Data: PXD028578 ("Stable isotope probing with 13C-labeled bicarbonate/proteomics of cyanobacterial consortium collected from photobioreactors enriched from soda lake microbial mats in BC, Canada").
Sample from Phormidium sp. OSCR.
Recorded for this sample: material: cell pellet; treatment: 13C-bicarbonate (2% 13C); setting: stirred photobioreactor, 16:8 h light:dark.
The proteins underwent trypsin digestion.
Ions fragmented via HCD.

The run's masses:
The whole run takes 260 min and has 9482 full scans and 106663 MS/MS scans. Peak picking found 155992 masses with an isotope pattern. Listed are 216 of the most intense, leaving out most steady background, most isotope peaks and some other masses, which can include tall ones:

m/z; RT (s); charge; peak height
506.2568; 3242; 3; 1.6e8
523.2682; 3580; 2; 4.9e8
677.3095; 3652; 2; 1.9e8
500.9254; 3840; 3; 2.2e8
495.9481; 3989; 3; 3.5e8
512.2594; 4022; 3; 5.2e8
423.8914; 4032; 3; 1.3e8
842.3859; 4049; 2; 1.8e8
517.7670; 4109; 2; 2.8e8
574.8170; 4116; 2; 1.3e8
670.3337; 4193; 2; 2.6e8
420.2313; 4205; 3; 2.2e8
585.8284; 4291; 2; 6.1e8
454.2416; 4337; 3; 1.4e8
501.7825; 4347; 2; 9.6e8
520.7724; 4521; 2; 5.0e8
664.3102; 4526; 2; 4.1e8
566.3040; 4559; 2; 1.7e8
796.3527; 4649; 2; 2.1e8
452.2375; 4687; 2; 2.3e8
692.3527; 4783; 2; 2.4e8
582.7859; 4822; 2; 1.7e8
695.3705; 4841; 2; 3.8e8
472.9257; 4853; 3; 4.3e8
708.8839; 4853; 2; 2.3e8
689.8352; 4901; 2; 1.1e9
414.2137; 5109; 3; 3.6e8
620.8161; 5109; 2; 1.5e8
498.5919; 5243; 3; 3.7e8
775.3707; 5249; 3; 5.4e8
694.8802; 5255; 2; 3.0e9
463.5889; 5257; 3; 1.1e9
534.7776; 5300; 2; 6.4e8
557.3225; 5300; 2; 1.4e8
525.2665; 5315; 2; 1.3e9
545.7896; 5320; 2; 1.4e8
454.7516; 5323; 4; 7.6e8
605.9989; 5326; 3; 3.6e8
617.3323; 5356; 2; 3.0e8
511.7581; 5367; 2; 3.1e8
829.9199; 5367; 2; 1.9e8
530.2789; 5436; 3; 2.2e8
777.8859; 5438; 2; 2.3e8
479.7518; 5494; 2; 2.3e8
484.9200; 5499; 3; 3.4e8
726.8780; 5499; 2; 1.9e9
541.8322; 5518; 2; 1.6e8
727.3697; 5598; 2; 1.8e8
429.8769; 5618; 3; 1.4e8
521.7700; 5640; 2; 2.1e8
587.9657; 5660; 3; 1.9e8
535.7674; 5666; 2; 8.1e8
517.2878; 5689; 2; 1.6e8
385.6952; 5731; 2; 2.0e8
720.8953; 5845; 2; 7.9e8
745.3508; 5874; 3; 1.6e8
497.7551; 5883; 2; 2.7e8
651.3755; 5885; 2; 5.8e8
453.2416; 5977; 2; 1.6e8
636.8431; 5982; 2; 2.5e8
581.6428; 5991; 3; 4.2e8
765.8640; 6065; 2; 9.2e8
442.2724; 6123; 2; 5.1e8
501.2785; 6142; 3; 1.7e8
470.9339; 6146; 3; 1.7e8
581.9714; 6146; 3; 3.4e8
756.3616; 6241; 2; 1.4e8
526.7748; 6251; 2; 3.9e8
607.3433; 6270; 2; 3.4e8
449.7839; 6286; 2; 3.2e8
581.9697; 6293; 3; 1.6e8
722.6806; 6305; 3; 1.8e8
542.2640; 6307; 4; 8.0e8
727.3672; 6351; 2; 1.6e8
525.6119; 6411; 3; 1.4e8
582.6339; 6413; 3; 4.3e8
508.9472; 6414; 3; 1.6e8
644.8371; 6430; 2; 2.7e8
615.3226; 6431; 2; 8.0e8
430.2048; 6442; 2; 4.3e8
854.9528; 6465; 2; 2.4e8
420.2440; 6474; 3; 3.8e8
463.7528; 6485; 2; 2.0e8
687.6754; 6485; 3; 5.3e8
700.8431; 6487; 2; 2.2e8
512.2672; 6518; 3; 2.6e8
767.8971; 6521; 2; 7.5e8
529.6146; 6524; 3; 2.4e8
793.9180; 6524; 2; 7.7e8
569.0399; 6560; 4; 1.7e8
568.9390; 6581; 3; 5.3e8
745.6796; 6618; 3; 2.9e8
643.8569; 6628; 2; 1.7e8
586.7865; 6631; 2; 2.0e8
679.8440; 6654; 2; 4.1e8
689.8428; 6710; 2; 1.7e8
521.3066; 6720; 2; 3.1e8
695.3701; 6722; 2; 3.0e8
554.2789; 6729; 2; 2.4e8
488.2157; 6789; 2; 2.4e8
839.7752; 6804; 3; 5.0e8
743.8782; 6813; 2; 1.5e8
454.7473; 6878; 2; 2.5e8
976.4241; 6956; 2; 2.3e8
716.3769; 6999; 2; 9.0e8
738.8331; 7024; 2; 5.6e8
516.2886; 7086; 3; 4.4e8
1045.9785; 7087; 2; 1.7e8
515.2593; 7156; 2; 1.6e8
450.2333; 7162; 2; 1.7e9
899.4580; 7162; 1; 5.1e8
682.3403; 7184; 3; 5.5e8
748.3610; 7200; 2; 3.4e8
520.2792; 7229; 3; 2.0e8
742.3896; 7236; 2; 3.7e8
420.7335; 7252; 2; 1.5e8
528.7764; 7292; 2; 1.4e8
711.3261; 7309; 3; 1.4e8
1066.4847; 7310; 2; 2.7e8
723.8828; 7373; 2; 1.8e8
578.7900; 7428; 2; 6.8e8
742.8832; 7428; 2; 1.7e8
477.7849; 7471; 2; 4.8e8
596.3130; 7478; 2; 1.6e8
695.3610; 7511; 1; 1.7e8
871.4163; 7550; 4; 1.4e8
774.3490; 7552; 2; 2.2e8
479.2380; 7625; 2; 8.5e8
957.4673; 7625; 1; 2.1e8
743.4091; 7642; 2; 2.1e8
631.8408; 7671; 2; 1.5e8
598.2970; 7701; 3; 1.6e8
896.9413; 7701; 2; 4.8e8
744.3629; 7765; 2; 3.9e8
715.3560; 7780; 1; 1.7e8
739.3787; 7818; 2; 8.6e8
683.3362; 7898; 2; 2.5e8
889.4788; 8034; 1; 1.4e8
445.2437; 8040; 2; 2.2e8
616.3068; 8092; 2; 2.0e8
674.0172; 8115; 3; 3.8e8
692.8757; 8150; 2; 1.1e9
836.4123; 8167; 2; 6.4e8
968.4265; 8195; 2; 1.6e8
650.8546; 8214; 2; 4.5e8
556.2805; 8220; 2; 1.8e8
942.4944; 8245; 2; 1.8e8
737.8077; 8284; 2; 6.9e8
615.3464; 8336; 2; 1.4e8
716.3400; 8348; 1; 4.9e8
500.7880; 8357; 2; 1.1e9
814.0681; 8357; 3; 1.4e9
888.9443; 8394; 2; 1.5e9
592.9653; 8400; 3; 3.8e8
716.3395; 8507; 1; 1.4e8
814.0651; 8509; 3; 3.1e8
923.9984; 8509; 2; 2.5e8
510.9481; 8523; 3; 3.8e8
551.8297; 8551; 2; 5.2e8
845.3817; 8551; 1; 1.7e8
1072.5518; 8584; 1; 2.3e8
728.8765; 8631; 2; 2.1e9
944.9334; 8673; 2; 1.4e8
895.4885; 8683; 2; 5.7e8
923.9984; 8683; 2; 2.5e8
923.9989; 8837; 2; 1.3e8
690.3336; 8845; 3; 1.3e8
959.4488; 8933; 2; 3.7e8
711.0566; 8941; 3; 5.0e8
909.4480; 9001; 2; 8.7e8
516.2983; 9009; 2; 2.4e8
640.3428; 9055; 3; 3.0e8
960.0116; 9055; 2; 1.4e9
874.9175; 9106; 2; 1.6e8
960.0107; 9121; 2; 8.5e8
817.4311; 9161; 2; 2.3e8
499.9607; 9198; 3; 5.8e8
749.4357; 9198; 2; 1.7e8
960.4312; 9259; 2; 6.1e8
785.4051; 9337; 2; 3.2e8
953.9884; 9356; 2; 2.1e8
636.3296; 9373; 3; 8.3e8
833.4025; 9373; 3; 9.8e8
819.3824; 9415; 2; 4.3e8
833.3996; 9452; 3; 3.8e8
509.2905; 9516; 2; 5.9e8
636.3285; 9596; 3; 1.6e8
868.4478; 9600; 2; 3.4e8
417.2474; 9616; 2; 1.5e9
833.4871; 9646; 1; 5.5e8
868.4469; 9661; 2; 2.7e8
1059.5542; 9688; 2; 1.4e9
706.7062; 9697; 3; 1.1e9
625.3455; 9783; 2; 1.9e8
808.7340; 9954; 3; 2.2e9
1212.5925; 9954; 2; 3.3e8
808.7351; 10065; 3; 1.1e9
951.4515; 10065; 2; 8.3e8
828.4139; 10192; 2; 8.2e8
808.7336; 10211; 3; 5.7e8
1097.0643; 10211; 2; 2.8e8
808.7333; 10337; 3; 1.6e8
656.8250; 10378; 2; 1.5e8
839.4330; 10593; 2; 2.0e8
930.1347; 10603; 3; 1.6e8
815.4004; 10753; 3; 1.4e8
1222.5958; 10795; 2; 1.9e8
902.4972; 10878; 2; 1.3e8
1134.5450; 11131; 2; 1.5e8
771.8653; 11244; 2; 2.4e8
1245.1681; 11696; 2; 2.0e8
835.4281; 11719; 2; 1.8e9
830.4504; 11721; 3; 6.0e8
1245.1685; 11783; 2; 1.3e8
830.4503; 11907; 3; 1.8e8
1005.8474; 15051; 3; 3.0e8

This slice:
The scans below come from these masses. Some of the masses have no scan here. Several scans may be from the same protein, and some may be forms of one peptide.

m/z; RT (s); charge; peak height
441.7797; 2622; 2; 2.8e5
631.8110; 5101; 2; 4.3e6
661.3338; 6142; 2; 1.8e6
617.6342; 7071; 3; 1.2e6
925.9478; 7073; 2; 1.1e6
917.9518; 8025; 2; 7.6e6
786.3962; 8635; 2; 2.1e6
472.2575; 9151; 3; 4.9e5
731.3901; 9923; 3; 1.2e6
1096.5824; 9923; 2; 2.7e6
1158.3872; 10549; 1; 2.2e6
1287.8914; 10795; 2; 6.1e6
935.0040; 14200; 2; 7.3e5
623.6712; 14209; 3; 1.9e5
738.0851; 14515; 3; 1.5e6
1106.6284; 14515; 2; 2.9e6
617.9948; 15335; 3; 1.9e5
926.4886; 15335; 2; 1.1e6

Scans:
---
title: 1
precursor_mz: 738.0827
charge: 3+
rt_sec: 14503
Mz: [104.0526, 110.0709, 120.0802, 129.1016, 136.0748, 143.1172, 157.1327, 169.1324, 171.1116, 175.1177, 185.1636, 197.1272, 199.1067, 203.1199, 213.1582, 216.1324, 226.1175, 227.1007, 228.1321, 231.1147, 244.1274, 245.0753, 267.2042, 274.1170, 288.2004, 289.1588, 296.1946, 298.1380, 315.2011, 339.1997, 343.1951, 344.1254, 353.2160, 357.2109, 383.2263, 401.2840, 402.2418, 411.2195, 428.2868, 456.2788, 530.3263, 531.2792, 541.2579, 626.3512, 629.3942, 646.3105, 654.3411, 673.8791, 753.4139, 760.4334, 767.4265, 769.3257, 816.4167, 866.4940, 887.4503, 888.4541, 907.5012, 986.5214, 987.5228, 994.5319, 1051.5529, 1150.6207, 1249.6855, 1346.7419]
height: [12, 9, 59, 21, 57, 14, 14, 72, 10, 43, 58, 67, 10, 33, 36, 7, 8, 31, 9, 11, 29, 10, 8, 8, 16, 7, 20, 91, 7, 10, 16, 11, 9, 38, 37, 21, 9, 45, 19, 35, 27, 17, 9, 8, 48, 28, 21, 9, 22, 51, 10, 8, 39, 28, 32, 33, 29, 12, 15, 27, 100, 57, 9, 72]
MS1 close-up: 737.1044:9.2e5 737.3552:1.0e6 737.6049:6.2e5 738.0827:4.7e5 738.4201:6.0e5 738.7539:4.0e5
Rank 1: IVSGVPEAIPVVGSFMVELLR
Confidence: 0.99
Close rivals: none close
Fragment assignments:
104.0526  immonium M
120.0802  immonium F
169.1324  int(VP-CO)
175.1177  y1
185.1636  a2
197.1272  int(VP)
199.1067  int(PE-CO)
213.1582  b2
226.1175  int(VSG-H2O)
227.1007  int(PE)
244.1274  int(VSG)
288.2004  y2
296.1946  int(PVV)
298.1380  int(PEA)
315.2011  y5++
339.1997  b4-H2O
343.1951  int(VSGV)
353.2160  int(PVVG)
357.2109  b4
401.2840  y3
411.2195  int(PEAI)
428.2868  a5
456.2788  b5
530.3263  y4
629.3942  y5
673.8791  y12++
753.4139  b8
760.4334  y6
866.4940  b9
907.5012  y7
994.5319  y8
1051.5529  y9
1150.6207  y10
1249.6855  y11
1346.7419  y12
Likely co-fragmented peptide: MVTYC(+57.02)LVAGGTGPMDEYLVAGIDEINR, charge 4, m/z 736.85; its peaks: b2 231.1147, y2 289.1588, y3 402.2418, y5 646.3105, y7 816.4167, y8 887.4503, y9 986.5214

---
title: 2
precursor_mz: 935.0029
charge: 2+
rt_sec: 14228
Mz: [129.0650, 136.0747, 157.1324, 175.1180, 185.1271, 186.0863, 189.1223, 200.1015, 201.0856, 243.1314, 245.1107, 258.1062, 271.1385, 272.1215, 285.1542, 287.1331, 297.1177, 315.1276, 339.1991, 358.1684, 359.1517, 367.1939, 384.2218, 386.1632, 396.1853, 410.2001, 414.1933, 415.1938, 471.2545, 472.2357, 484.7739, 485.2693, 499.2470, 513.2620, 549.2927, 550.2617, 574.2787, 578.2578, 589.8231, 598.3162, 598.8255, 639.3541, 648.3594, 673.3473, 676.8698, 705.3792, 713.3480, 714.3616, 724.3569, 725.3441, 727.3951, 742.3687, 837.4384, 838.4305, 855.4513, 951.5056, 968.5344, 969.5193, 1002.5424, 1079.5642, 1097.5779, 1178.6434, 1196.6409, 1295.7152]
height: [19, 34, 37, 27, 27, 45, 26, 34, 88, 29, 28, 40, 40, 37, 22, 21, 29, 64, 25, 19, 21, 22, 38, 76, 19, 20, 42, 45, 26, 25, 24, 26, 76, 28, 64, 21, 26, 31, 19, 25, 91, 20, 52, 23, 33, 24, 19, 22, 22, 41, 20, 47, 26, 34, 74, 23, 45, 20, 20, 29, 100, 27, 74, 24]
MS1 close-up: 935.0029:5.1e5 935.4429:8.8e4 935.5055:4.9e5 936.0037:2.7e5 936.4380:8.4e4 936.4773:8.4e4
Rank 1: QAAITQEILEVVGGAEALG
Confidence: 0.99
Close rivals: none close
Fragment assignments:
186.0863  int(GGA)
189.1223  y2
200.1015  b2
258.1062  int(GAE)
271.1385  b3
272.1215  int(AEA)
285.1542  int(VGGA)
315.1276  int(GGAE)
359.1517  int(TQE)
367.1939  b4-NH3
384.2218  b4
472.2357  int(ITQE)
485.2693  b5
499.2470  y6-H2O
574.2787  y7
673.3473  y8
724.3569  b7-H2O
725.3441  b7-NH3
742.3687  b7
837.4384  b8-H2O
838.4305  b8-NH3
855.4513  b8
951.5056  b9-NH3
968.5344  b9
1079.5642  b10-H2O
1097.5779  b10
1178.6434  b11-H2O
1196.6409  b11
1295.7152  b12

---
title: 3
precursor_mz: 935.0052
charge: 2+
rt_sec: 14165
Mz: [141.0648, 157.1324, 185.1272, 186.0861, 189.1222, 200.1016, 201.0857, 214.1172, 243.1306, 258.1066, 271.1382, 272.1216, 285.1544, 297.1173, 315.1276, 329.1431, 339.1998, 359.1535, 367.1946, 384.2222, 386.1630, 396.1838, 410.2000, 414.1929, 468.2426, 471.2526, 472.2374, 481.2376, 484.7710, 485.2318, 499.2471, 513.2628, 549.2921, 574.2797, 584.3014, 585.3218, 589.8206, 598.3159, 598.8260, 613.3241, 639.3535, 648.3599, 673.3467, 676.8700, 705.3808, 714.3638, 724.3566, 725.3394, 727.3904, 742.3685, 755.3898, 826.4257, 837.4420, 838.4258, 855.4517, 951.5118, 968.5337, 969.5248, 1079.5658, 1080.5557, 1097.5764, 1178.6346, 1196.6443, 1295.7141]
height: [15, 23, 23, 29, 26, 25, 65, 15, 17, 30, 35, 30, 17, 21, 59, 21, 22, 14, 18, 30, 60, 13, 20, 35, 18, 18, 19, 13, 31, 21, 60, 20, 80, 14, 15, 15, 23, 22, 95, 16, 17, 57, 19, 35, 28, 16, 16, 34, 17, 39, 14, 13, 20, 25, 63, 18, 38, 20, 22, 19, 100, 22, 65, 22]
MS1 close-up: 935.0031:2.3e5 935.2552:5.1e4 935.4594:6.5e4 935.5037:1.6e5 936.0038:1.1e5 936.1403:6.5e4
Same precursor as scan 2. Shared peaks include scan 2's b8, b9, b10, b11, b12, y2, y7 and y8.
Rank 1: QAAITQEILEVVGGAEALG
Confidence: 0.99
Close rivals: none close
Fragment assignments:
157.1324  int(AI-CO)
185.1272  int(AI)
186.0861  int(GGA)
189.1222  y2
200.1016  b2
201.0857  int(AE)
214.1172  int(VGG)
243.1306  int(EI)
258.1066  int(QE)
271.1382  b3
272.1216  int(AEA)
285.1544  int(VGGA)
315.1276  int(GGAE)
329.1431  int(GAEA)
359.1535  int(TQE)
367.1946  b4-NH3
384.2222  b4
468.2426  b5-NH3
472.2374  int(ITQE)
499.2471  y6-H2O
574.2797  y7
613.3241  b6
673.3467  y8
724.3566  b7-H2O
725.3394  b7-NH3
742.3685  b7
837.4420  b8-H2O
838.4258  b8-NH3
855.4517  b8
951.5118  b9-NH3
968.5337  b9
1079.5658  b10-H2O
1080.5557  b10-NH3
1097.5764  b10
1178.6346  b11-H2O
1196.6443  b11
1295.7141  b12

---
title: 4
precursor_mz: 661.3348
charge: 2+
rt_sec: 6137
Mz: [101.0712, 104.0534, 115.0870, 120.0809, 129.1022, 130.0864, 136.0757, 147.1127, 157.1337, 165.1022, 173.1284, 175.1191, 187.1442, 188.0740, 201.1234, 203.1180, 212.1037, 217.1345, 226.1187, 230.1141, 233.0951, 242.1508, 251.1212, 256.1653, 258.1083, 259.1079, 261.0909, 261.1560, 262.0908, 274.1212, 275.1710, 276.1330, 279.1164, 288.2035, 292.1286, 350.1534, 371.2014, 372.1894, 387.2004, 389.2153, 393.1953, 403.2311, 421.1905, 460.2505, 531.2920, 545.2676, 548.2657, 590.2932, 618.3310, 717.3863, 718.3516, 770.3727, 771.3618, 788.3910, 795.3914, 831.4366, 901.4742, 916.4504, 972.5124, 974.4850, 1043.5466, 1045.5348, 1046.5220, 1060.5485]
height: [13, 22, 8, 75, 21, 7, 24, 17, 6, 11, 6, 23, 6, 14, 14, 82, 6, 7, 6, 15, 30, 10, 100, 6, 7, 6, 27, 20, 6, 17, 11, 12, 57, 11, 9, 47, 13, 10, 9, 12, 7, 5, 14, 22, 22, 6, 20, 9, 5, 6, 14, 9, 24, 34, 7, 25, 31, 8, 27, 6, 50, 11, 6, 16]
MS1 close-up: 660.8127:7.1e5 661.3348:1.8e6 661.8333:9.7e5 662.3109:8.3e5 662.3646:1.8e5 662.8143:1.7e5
Rank 1: FMAALQEAAQNK
Confidence: 0.99
Close rivals: none close
Fragment assignments:
101.0712  immonium Q
104.0534  immonium M
120.0809  immonium F
129.1022  y1-H2O
130.0864  y1-NH3
147.1127  y1
230.1141  int(QE-CO)
242.1508  int(LQ)
251.1212  a2
256.1653  int(AAL)
258.1083  int(QE)
261.1560  y2
274.1212  int(MAA)
279.1164  b2
350.1534  b3
371.2014  y3-H2O
372.1894  y3-NH3
389.2153  y3
393.1953  a4
421.1905  b4
460.2505  y4
531.2920  y5
770.3727  y7-H2O
771.3618  y7-NH3
788.3910  y7
901.4742  y8
972.5124  y9
1043.5466  y10

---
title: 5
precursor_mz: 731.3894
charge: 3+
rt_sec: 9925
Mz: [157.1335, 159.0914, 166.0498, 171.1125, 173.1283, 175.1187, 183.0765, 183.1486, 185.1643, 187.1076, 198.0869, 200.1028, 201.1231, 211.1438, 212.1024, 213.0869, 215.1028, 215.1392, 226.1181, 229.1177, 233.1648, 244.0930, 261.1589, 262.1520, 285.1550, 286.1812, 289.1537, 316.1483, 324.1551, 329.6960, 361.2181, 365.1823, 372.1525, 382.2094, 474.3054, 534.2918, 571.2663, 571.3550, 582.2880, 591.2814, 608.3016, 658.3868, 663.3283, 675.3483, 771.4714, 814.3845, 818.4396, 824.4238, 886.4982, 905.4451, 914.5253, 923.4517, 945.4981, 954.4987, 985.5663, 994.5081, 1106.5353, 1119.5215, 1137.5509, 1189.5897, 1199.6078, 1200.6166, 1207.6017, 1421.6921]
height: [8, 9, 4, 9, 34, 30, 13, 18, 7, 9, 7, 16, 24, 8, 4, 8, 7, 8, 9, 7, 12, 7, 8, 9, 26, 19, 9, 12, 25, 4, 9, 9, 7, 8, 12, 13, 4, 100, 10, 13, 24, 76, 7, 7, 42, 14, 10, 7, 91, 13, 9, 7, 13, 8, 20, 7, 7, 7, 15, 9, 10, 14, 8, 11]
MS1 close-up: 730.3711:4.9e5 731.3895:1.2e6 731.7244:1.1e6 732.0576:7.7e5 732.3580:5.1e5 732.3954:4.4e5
Rank 1: LGNPPE(+14.02)PVSSGGTVDLSPLVSR
Confidence: 0.40
Close rivals: anything else, probability 0.60
Fragment assignments:
171.1125  b2
173.1283  int(TV-CO)
175.1187  y1
183.1486  int(PL-CO)
187.1076  int(VS)
201.1231  int(TV)
211.1438  int(PL)
212.1024  int(NP)
215.1028  int(VD)
229.1177  int(DL)
262.1520  y2
285.1550  b3
286.1812  y5++
316.1483  int(TVD)
329.6960  y6++
361.2181  y3
365.1823  b4-NH3
382.2094  b4
474.3054  y4
534.2918  int(PPE(+14.02)PV)
571.3550  y5
658.3868  y6
771.4714  y7
818.4396  b8
886.4982  y8
945.4981  y19-H2O++
954.4987  y19++
985.5663  y9
1189.5897  b13-H2O
1207.6017  b13
1421.6921  b15

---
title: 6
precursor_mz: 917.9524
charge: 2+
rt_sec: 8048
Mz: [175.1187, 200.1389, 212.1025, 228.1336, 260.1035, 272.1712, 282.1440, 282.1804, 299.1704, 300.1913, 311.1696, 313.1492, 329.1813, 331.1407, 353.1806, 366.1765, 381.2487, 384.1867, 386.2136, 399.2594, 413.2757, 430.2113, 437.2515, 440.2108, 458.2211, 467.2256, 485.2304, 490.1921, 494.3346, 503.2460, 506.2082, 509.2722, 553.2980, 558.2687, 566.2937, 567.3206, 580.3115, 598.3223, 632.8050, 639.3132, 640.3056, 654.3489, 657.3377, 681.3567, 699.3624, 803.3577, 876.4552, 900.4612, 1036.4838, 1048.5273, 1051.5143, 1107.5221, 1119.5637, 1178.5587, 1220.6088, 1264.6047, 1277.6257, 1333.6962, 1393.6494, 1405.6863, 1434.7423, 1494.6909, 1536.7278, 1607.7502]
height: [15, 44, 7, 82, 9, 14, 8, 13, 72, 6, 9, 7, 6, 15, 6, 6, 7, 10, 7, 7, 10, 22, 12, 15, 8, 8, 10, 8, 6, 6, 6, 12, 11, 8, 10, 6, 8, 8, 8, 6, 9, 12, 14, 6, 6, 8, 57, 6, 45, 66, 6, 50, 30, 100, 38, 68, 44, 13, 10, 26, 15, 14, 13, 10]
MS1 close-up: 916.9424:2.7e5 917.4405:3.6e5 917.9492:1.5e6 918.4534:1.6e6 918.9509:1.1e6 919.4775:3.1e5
Rank 1: NIAMQVAAC(+57.02)PNVEYVR
Confidence: 0.99
Close rivals: none close
Fragment assignments:
175.1187  y1
200.1389  a2
212.1025  int(PN)
228.1336  b2
260.1035  int(MQ)
282.1440  b3-NH3
299.1704  b3
311.1696  int(PNV)
331.1407  int(AMQ)
430.2113  b4
437.2515  y3
440.2108  int(PNVE)
558.2687  b5
566.2937  y4
639.3132  y11++
640.3056  b6-NH3
657.3377  b6
876.4552  y7
1036.4838  y8
1107.5221  y9
1178.5587  y10
1277.6257  y11
1405.6863  y12
1536.7278  y13
1607.7502  y14
Likely co-fragmented peptide: AATSATLTAPYNDLEAVK, charge 2, m/z 918.48; its peaks: b6 503.2460, b11 1048.5273, y10 1119.5637, y11 1220.6088, y12 1333.6962, y13 1434.7423

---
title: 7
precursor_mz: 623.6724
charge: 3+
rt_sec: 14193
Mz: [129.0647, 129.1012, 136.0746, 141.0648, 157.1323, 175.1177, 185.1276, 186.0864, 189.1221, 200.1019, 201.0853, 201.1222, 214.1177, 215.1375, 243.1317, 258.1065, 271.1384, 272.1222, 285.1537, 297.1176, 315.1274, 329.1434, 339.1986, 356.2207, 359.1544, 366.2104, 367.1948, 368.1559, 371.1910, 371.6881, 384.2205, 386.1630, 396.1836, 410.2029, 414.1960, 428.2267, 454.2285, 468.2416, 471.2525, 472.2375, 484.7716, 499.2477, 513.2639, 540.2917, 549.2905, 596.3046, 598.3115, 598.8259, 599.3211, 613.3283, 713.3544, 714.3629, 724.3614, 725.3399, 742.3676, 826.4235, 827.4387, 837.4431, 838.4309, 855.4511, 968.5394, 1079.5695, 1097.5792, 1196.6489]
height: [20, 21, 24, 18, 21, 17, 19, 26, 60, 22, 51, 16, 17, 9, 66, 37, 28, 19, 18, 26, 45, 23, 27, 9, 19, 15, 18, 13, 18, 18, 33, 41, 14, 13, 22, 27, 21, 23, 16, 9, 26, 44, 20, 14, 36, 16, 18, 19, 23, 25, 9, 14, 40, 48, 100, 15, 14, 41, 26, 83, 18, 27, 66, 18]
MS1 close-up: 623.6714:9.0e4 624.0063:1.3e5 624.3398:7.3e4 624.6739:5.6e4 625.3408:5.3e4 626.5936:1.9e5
Same neutral mass as scan 3, at another charge and at about the same time. Shared peaks include scan 3's b4, b6, b7, b8, b9, b10, b11 and y2.
Rank 1: QAAITQEILEVVGGAEALG
Confidence: 0.99
Close rivals: none close
Fragment assignments:
129.0647  int(GA)
157.1323  int(AI-CO)
185.1276  int(AI)
186.0864  int(GGA)
189.1221  y2
200.1019  b2
201.0853  int(AE)
214.1177  int(VGG)
215.1375  int(IT)
243.1317  int(EI)
258.1065  int(QE)
271.1384  b3
272.1222  int(AEA)
285.1537  int(VGGA)
315.1274  int(GGAE)
329.1434  int(GAEA)
359.1544  int(TQE)
366.2104  b4-H2O
367.1948  b4-NH3
371.1910  y4-H2O
384.2205  b4
468.2416  b5-NH3
472.2375  int(ITQE)
499.2477  y6-H2O
596.3046  b6-NH3
613.3283  b6
724.3614  b7-H2O
725.3399  b7-NH3
742.3676  b7
837.4431  b8-H2O
838.4309  b8-NH3
855.4511  b8
968.5394  b9
1079.5695  b10-H2O
1097.5792  b10
1196.6489  b11

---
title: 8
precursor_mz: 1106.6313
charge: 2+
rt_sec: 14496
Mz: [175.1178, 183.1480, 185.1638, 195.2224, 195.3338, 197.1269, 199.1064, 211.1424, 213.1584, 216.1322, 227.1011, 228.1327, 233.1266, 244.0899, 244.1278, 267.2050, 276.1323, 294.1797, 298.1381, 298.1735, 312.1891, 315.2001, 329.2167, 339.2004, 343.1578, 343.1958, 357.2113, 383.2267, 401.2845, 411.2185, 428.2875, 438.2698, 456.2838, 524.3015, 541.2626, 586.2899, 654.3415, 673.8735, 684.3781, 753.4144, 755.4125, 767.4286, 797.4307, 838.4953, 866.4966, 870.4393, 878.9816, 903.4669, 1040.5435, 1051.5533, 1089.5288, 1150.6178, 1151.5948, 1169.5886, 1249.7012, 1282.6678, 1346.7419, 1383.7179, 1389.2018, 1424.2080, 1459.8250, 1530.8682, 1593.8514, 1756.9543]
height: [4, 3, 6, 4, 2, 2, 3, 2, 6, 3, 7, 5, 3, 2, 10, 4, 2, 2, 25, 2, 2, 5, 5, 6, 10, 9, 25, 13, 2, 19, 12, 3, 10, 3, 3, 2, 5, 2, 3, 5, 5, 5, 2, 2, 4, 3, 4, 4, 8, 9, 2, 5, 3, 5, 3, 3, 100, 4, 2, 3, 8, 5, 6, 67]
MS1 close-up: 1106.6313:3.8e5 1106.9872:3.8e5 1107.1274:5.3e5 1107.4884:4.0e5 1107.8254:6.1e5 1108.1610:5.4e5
Same neutral mass as scan 1, in a different charge state and at about the same time. Recurring here: scan 1's b8, b9, y1, y3, y9, y10, y12 and y12++.
Rank 1: IVSGVPEAIPVVGSFMVELLR
Confidence: 0.90
Close rivals: none close
Fragment assignments:
175.1178  y1
183.1480  int(IP-CO)
185.1638  a2
197.1269  int(VP)
199.1064  int(PE-CO)
211.1424  int(IP)
213.1584  b2
227.1011  int(PE)
244.1278  int(VSG)
298.1381  int(PEA)
329.2167  a4
339.2004  b4-H2O
343.1958  int(VSGV)
357.2113  b4
401.2845  y3
411.2185  int(PEAI)
428.2875  a5
438.2698  b5-H2O
456.2838  b5
673.8735  y12++
753.4144  b8
838.4953  a9
866.4966  b9
878.9816  y16++
1051.5533  y9
1150.6178  y10
1346.7419  y12
1459.8250  y13
1530.8682  y14
1756.9543  y16

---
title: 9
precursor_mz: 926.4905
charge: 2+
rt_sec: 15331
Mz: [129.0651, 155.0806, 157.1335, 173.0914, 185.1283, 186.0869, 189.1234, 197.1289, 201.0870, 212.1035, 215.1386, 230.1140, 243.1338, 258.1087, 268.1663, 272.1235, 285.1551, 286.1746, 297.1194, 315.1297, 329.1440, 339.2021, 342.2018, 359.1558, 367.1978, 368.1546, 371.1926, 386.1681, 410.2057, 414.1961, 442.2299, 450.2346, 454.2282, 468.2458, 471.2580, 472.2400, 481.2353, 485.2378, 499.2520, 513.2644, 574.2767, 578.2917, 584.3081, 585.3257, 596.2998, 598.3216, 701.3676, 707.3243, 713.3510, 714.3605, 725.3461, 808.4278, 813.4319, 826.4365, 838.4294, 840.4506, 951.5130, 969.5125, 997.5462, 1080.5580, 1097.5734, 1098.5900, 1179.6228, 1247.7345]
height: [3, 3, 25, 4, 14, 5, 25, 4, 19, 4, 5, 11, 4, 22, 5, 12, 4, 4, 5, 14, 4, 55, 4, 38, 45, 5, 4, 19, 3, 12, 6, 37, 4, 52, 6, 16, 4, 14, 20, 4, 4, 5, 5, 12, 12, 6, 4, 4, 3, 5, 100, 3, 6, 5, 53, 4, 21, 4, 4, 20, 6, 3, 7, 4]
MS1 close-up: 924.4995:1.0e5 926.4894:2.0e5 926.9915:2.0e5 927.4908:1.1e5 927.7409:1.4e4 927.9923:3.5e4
Compared with scan 2, the neutral mass is about 17.02 Da lighter. Shared peaks include scan 2's y2 and y7. Shifted by that mass: that scan's b4 to 367.1978, b5 to 468.2458, b7 to 725.3461, b8 to 838.4294, b9 to 951.5130.
Rank 1: (-17.03)-QAAITQEILEVVGGAEALG
Confidence: 0.99
Close rivals: none close
Fragment assignments:
129.0651  int(GA)
155.0806  a2
157.1335  int(AI-CO)
173.0914  int(AE-CO)
185.1283  int(AI)
186.0869  int(GGA)
189.1234  y2
197.1289  int(IT-H2O)
201.0870  int(AE)
212.1035  int(TQ-H2O)
215.1386  int(IT)
230.1140  int(TQ)
243.1338  int(EI)
258.1087  int(QE)
268.1663  int(AIT-H2O)
272.1235  int(AEA)
285.1551  int(VGGA)
286.1746  int(AIT)
315.1297  int(GGAE)
329.1440  int(GAEA)
339.2021  a4
342.2018  int(LEV)
359.1558  int(TQE)
367.1978  b4
371.1926  y4-H2O
442.2299  y5-H2O
450.2346  b5-H2O
468.2458  b5
472.2400  int(ITQE)
499.2520  y6-H2O
574.2767  y7
578.2917  b6-H2O
596.2998  b6
725.3461  b7
838.4294  b8
951.5130  b9
1080.5580  b10
1179.6228  b11

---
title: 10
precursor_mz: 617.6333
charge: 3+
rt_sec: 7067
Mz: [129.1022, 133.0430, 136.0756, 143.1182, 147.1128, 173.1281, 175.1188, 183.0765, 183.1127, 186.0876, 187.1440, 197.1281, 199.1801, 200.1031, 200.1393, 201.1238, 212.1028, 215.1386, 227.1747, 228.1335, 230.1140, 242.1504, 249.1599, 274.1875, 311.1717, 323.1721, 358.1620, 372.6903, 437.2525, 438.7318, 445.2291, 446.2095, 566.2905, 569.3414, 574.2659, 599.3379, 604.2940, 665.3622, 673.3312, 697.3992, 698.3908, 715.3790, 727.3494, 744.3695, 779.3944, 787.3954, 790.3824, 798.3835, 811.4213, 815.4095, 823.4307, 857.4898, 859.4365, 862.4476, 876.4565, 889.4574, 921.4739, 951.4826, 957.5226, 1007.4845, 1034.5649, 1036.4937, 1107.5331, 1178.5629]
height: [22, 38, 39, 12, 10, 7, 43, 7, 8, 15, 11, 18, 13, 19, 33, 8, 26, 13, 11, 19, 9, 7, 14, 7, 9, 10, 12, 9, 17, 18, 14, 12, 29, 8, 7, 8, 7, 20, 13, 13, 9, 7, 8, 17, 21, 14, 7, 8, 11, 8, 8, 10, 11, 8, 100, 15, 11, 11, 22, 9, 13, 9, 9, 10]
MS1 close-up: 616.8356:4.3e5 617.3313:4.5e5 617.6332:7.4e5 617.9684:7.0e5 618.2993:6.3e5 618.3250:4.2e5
Relative to scan 6, this peptide measures about 15.99 Da heavier. Shared peaks include that scan's b2, y1, y3, y4, y7, y8, y9 and y10. Moved by the same mass: scan 6's b4 to 446.2095, b5 to 574.2659, b6 to 673.3312.
Rank 1: NIAM(+15.99)QVAAC(+57.02)PNVEYVR
Confidence: 0.99
Close rivals: none close
Fragment assignments:
133.0430  immonium C(cam)
136.0756  immonium Y
175.1188  y1
200.1393  a2
212.1028  int(PN)
228.1335  b2
242.1504  int(VAA)
274.1875  y2
311.1717  int(PNV)
437.2525  y3
438.7318  y7++
446.2095  b4
566.2905  y4
574.2659  b5
665.3622  y5
673.3312  b6
727.3494  b7-NH3
744.3695  b7
779.3944  y6
798.3835  b8-NH3
815.4095  b8
859.4365  y7-NH3
876.4565  y7
1036.4937  y8
1107.5331  y9
1178.5629  y10

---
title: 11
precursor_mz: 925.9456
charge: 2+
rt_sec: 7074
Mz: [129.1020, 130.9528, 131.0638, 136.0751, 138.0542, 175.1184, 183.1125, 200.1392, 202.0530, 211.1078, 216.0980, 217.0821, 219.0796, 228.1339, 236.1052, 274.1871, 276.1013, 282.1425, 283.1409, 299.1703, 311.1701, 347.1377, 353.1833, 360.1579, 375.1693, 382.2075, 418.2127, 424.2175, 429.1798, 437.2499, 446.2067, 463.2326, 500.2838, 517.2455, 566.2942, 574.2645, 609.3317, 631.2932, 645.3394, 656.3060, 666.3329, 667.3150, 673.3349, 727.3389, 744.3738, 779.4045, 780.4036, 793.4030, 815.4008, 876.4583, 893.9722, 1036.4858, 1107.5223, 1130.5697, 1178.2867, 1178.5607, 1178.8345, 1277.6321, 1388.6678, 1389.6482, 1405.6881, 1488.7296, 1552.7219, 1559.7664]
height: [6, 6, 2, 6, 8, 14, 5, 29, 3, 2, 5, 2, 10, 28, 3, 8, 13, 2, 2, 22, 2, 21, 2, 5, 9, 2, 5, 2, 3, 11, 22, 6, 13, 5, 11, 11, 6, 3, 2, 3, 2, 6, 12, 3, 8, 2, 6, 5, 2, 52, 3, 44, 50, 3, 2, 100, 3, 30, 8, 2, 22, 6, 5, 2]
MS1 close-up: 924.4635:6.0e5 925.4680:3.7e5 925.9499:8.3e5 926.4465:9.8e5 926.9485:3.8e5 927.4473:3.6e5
Same neutral mass as scan 10, in a different charge state and at about the same time. The peaks in common include that scan's y2, y3, y4, y6, y7, y8, y9 and y10.
Rank 1: NIAM(+15.99)QVAAC(+57.02)PNVEYVR
Confidence: 0.99
Close rivals: none close
Fragment assignments:
136.0751  immonium Y
175.1184  y1
200.1392  a2
211.1078  b2-NH3
219.0796  int(AM(+15.99))
228.1339  b2
274.1871  y2
276.1013  int(M(+15.99)Q)
282.1425  b3-NH3
299.1703  b3
311.1701  int(PNV)
347.1377  int(AM(+15.99)Q)
375.1693  int(M(+15.99)QV)
382.2075  b4-CH4SO
418.2127  a4
429.1798  b4-NH3
437.2499  y3
446.2067  b4
566.2942  y4
574.2645  b5
609.3317  b6-CH4SO
645.3394  a6
656.3060  b6-NH3
673.3349  b6
727.3389  b7-NH3
744.3738  b7
779.4045  y6
815.4008  b8
876.4583  y7
1036.4858  y8
1107.5223  y9
1178.5607  y10
1277.6321  y11
1388.6678  y12-NH3
1405.6881  y12
1488.7296  y13-CH4SO
1552.7219  y13
1559.7664  y14-CH4SO

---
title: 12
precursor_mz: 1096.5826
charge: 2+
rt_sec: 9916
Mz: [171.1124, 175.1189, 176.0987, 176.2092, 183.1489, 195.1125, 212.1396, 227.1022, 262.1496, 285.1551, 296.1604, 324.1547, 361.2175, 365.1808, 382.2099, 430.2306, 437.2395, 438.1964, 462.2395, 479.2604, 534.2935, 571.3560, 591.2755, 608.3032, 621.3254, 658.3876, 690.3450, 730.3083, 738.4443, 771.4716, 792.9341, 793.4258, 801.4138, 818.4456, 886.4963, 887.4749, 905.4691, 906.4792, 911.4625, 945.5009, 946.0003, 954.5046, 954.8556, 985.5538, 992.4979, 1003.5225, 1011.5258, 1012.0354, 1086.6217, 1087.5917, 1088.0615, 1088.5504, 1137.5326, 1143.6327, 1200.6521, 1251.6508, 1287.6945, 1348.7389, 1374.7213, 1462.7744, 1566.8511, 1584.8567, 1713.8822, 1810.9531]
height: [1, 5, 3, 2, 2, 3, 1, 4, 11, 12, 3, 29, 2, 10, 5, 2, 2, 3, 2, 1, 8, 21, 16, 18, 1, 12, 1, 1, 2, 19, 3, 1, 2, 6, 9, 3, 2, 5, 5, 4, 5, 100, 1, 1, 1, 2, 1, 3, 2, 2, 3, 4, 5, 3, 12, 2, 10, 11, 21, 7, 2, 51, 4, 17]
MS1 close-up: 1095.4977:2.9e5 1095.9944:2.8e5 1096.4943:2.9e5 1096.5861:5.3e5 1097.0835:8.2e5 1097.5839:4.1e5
Rank 1: no peptide assigned

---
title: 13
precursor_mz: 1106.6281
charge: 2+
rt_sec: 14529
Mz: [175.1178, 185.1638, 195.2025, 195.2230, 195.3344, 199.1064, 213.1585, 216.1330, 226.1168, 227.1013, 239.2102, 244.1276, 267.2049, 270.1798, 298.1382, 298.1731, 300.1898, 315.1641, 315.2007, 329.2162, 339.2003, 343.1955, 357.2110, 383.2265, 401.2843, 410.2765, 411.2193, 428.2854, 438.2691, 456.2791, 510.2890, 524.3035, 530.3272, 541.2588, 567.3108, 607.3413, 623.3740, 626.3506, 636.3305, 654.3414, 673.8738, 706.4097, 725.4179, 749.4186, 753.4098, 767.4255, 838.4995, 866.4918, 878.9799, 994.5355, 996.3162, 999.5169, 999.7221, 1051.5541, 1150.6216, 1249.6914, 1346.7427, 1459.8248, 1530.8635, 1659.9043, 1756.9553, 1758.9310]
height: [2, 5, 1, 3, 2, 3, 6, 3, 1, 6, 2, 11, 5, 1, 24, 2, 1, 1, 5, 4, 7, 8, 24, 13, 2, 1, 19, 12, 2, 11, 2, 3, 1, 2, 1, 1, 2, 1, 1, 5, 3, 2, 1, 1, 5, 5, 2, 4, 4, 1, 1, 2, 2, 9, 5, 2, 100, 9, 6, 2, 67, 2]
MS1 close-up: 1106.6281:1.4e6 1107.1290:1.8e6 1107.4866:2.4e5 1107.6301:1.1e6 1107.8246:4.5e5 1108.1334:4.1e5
The same precursor as scan 8. Shared peaks include scan 8's y9, y10, y12, y12++, y13, y14, y16 and y16++.
Rank 1: IVSGVPEAIPVVGSFMVELLR
Confidence: 0.99
Close rivals: none close
Fragment assignments:
175.1178  y1
185.1638  a2
199.1064  int(PE-CO)
213.1585  b2
226.1168  int(VSG-H2O)
227.1013  int(PE)
244.1276  int(VSG)
298.1382  int(PEA)
300.1898  b3
329.2162  a4
339.2003  b4-H2O
343.1955  int(VSGV)
357.2110  b4
401.2843  y3
411.2193  int(PEAI)
428.2854  a5
438.2691  b5-H2O
456.2791  b5
530.3272  y4
607.3413  int(PEAIPV)
673.8738  y12++
725.4179  a8
753.4098  b8
838.4995  a9
866.4918  b9
878.9799  y16++
994.5355  y8
1051.5541  y9
1150.6216  y10
1249.6914  y11
1346.7427  y12
1459.8248  y13
1530.8635  y14
1659.9043  y15
1756.9553  y16

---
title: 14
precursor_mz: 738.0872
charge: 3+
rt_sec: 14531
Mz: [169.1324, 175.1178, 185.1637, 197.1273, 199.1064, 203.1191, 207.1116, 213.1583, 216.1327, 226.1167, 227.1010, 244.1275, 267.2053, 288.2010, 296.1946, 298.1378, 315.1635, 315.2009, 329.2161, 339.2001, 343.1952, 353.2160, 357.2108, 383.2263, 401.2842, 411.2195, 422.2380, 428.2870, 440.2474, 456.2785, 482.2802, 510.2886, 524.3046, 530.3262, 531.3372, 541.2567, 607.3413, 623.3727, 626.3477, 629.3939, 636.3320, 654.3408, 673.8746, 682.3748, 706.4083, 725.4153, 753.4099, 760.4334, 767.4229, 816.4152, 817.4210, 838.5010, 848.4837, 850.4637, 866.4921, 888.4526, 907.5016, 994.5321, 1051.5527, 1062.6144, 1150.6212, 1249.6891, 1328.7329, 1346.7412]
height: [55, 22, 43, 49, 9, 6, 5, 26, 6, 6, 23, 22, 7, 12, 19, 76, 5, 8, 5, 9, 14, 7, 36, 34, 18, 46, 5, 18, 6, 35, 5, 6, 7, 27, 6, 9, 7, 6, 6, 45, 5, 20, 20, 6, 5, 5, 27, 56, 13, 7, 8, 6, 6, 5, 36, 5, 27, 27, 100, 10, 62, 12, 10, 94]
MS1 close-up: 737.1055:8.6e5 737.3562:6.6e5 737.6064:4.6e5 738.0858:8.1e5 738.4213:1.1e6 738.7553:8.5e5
The same neutral mass as scan 13, in a different charge state and at about the same time. Recurring here: that scan's y3, y4, y8, y9, y10, y11, y12 and y12++.
Rank 1: IVSGVPEAIPVVGSFMVELLR
Confidence: 0.99
Close rivals: none close
Fragment assignments:
169.1324  int(VP-CO)
175.1178  y1
185.1637  a2
197.1273  int(VP)
199.1064  int(PE-CO)
213.1583  b2
226.1167  int(VSG-H2O)
227.1010  int(PE)
244.1275  int(VSG)
288.2010  y2
296.1946  int(PVV)
298.1378  int(PEA)
315.2009  y5++
329.2161  a4
339.2001  b4-H2O
343.1952  int(VSGV)
353.2160  int(PVVG)
357.2108  b4
401.2842  y3
411.2195  int(PEAI)
428.2870  a5
440.2474  int(PVVGS)
456.2785  b5
530.3262  y4
607.3413  int(PEAIPV)
629.3939  y5
673.8746  y12++
682.3748  b7
725.4153  a8
753.4099  b8
760.4334  y6
838.5010  a9
848.4837  b9-H2O
866.4921  b9
907.5016  y7
994.5321  y8
1051.5527  y9
1062.6144  b11
1150.6212  y10
1249.6891  y11
1328.7329  y12-H2O
1346.7412  y12

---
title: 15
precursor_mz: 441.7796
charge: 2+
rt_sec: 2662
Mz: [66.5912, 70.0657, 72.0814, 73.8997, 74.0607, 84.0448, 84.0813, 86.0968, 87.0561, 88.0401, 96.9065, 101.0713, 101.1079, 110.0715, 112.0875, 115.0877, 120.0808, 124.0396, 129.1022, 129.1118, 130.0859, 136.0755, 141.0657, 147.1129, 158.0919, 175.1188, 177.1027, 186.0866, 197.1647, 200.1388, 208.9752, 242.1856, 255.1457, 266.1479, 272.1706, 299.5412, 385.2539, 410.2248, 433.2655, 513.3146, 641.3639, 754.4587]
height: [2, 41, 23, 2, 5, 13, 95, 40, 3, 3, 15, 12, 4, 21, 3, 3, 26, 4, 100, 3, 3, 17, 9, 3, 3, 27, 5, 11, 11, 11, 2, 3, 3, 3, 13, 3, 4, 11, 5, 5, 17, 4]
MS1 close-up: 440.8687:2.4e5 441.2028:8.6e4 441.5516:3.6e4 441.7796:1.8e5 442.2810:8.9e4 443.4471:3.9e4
Rank 1: KLQQLPR
Confidence: 0.95
Close rivals: KIQQLPR, probability 0.05
Leucine and isoleucine cannot be told apart here.
Protein: Small ribosomal subunit protein uS14 (rpsN, A0A1U7J0N7, Phormidium tenue)
Fragment assignments for the first candidate:
70.0657  immonium P
84.0448  immonium Q-NH3
84.0813  immonium K-NH3
86.0968  immonium L/I
101.0713  immonium Q
101.1079  a1
112.0875  immonium R-NH3
129.1118  immonium R
158.0919  y1-NH3
175.1188  y1
242.1856  b2
255.1457  y2-NH3
272.1706  y2
385.2539  y3
433.2655  parent-NH3++
513.3146  y4
641.3639  y5
754.4587  y6

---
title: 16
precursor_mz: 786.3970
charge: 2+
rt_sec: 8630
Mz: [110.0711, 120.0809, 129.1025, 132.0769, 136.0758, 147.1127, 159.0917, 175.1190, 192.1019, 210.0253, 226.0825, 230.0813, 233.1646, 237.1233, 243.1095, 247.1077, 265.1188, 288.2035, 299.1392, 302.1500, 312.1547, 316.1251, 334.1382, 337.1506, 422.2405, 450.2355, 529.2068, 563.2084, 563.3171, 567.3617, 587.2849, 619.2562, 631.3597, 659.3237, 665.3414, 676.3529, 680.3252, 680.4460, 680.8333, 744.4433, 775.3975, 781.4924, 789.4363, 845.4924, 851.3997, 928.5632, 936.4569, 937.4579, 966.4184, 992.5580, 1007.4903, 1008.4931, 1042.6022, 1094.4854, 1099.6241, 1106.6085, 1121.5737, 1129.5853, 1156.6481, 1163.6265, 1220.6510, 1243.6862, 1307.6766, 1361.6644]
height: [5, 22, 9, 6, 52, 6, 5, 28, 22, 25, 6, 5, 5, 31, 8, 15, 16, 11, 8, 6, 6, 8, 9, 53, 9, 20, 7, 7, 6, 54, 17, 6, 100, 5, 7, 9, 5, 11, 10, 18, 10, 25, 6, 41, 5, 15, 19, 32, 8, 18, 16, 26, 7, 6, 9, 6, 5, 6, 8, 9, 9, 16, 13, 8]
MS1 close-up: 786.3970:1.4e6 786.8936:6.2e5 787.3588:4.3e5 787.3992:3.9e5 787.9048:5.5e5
Rank 1: YTSGGNFTIPM(+15.99)VIR
Confidence: 0.99
Close rivals: none close
Fragment assignments:
120.0809  immonium F
136.0758  immonium Y
175.1190  y1
237.1233  a2
247.1077  b2-H2O
265.1188  b2
288.2035  y2
316.1251  int(SGGN)
334.1382  b3-H2O
563.2084  b6-NH3
567.3617  y5-CH4SO
631.3597  y5
680.4460  y6-CH4SO
744.4433  y6
781.4924  y7-CH4SO
845.4924  y7
928.5632  y8-CH4SO
992.5580  y8
1042.6022  y9-CH4SO
1099.6241  y10-CH4SO
1106.6085  y9
1156.6481  y11-CH4SO
1163.6265  y10
1220.6510  y11
1243.6862  y12-CH4SO
1307.6766  y12

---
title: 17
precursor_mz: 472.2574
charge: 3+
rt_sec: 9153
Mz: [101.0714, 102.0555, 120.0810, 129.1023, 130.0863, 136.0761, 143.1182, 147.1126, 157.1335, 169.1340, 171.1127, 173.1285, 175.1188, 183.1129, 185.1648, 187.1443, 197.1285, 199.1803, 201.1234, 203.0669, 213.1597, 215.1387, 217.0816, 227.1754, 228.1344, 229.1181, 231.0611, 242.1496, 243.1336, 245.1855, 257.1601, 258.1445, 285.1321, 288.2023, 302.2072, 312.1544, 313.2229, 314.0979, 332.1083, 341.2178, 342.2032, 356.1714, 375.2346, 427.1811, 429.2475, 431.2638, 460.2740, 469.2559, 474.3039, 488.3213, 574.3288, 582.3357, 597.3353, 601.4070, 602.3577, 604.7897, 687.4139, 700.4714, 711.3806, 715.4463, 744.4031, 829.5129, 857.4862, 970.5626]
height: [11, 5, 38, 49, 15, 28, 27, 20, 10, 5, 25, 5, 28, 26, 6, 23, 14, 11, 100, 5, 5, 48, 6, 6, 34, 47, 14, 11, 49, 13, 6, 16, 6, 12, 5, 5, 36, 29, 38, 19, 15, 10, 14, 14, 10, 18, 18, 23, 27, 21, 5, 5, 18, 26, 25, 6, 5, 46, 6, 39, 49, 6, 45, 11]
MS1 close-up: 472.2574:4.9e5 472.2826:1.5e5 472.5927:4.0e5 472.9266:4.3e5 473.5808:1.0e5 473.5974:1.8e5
Rank 1: IDDTIIFHALEK
Confidence: 0.99
Close rivals: none close
Fragment assignments:
102.0555  immonium E
120.0810  immonium F
129.1023  y1-H2O
130.0863  y1-NH3
147.1126  y1
201.1234  a2
229.1181  b2
258.1445  y2-H2O
314.0979  int(DDT-H2O)
332.1083  int(DDT)
356.1714  int(FHA)
427.1811  b4-H2O
429.2475  y7++
460.2740  y4
469.2559  int(IFHA)
597.3353  y5
744.4031  y6
857.4862  y7
970.5626  y8

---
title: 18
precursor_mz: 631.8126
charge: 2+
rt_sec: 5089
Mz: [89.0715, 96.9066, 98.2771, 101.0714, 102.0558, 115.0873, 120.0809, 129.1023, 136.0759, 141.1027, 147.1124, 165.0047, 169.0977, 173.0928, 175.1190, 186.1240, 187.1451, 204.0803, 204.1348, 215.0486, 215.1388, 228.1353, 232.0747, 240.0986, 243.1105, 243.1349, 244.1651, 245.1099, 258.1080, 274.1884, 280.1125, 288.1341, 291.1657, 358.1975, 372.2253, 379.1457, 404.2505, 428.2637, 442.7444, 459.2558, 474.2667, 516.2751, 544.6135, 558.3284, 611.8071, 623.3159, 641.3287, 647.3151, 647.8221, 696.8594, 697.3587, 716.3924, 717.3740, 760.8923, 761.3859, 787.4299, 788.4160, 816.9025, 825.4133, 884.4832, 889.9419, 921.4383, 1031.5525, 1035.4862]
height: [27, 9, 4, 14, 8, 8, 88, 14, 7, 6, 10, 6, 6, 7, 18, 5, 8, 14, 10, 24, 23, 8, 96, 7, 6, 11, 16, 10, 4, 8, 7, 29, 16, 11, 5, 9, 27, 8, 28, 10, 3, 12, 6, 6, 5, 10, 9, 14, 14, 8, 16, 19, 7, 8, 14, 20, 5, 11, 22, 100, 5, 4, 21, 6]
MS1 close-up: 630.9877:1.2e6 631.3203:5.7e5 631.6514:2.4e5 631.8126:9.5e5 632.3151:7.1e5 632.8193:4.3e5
Rank 1: AC(+57.02)FPAGTVSGAPK
Confidence: 0.99
Close rivals: none close
Protein: Anthranilate synthase component 1 (NIES30_03765, A0A1U7J8N6, Phormidium tenue)
Fragment assignments:
120.0809  immonium F
129.1023  y1-H2O
141.1027  int(PA-CO)
147.1124  y1
169.0977  int(PA)
204.0803  a2
232.0747  b2
244.1651  y2
372.2253  y4
379.1457  b3
442.7444  y10++
459.2558  y5
516.2751  y11++
558.3284  y6
716.3924  y8
787.4299  y9
884.4832  y10
1031.5525  y11

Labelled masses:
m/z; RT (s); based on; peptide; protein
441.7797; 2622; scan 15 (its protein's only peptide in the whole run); KLQQLPR; rpsN (rests on one peptide)
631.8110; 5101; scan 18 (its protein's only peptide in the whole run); AC(+57.02)FPAGTVSGAPK; Anthranilate synthase component 1 (A0A1U7J8N6) (rests on one peptide)
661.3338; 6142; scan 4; FMAALQEAAQNK; -
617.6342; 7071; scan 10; NIAM(+15.99)QVAAC(+57.02)PNVEYVR; -
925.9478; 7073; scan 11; NIAM(+15.99)QVAAC(+57.02)PNVEYVR; -
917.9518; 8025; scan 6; NIAMQVAAC(+57.02)PNVEYVR; -
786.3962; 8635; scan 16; YTSGGNFTIPM(+15.99)VIR; -
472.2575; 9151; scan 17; IDDTIIFHALEK; -
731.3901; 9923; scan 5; LGNPPE(+14.02)PVSSGGTVDLSPLVSR (only a guess); -
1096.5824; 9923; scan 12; unknown; -
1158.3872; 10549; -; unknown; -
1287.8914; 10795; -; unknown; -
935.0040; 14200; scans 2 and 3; QAAITQEILEVVGGAEALG; -
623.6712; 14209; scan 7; QAAITQEILEVVGGAEALG; -
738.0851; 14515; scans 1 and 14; IVSGVPEAIPVVGSFMVELLR; -
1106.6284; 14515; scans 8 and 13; IVSGVPEAIPVVGSFMVELLR; -
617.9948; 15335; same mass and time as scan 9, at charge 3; (-17.03)-QAAITQEILEVVGGAEALG; -
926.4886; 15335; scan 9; (-17.03)-QAAITQEILEVVGGAEALG; -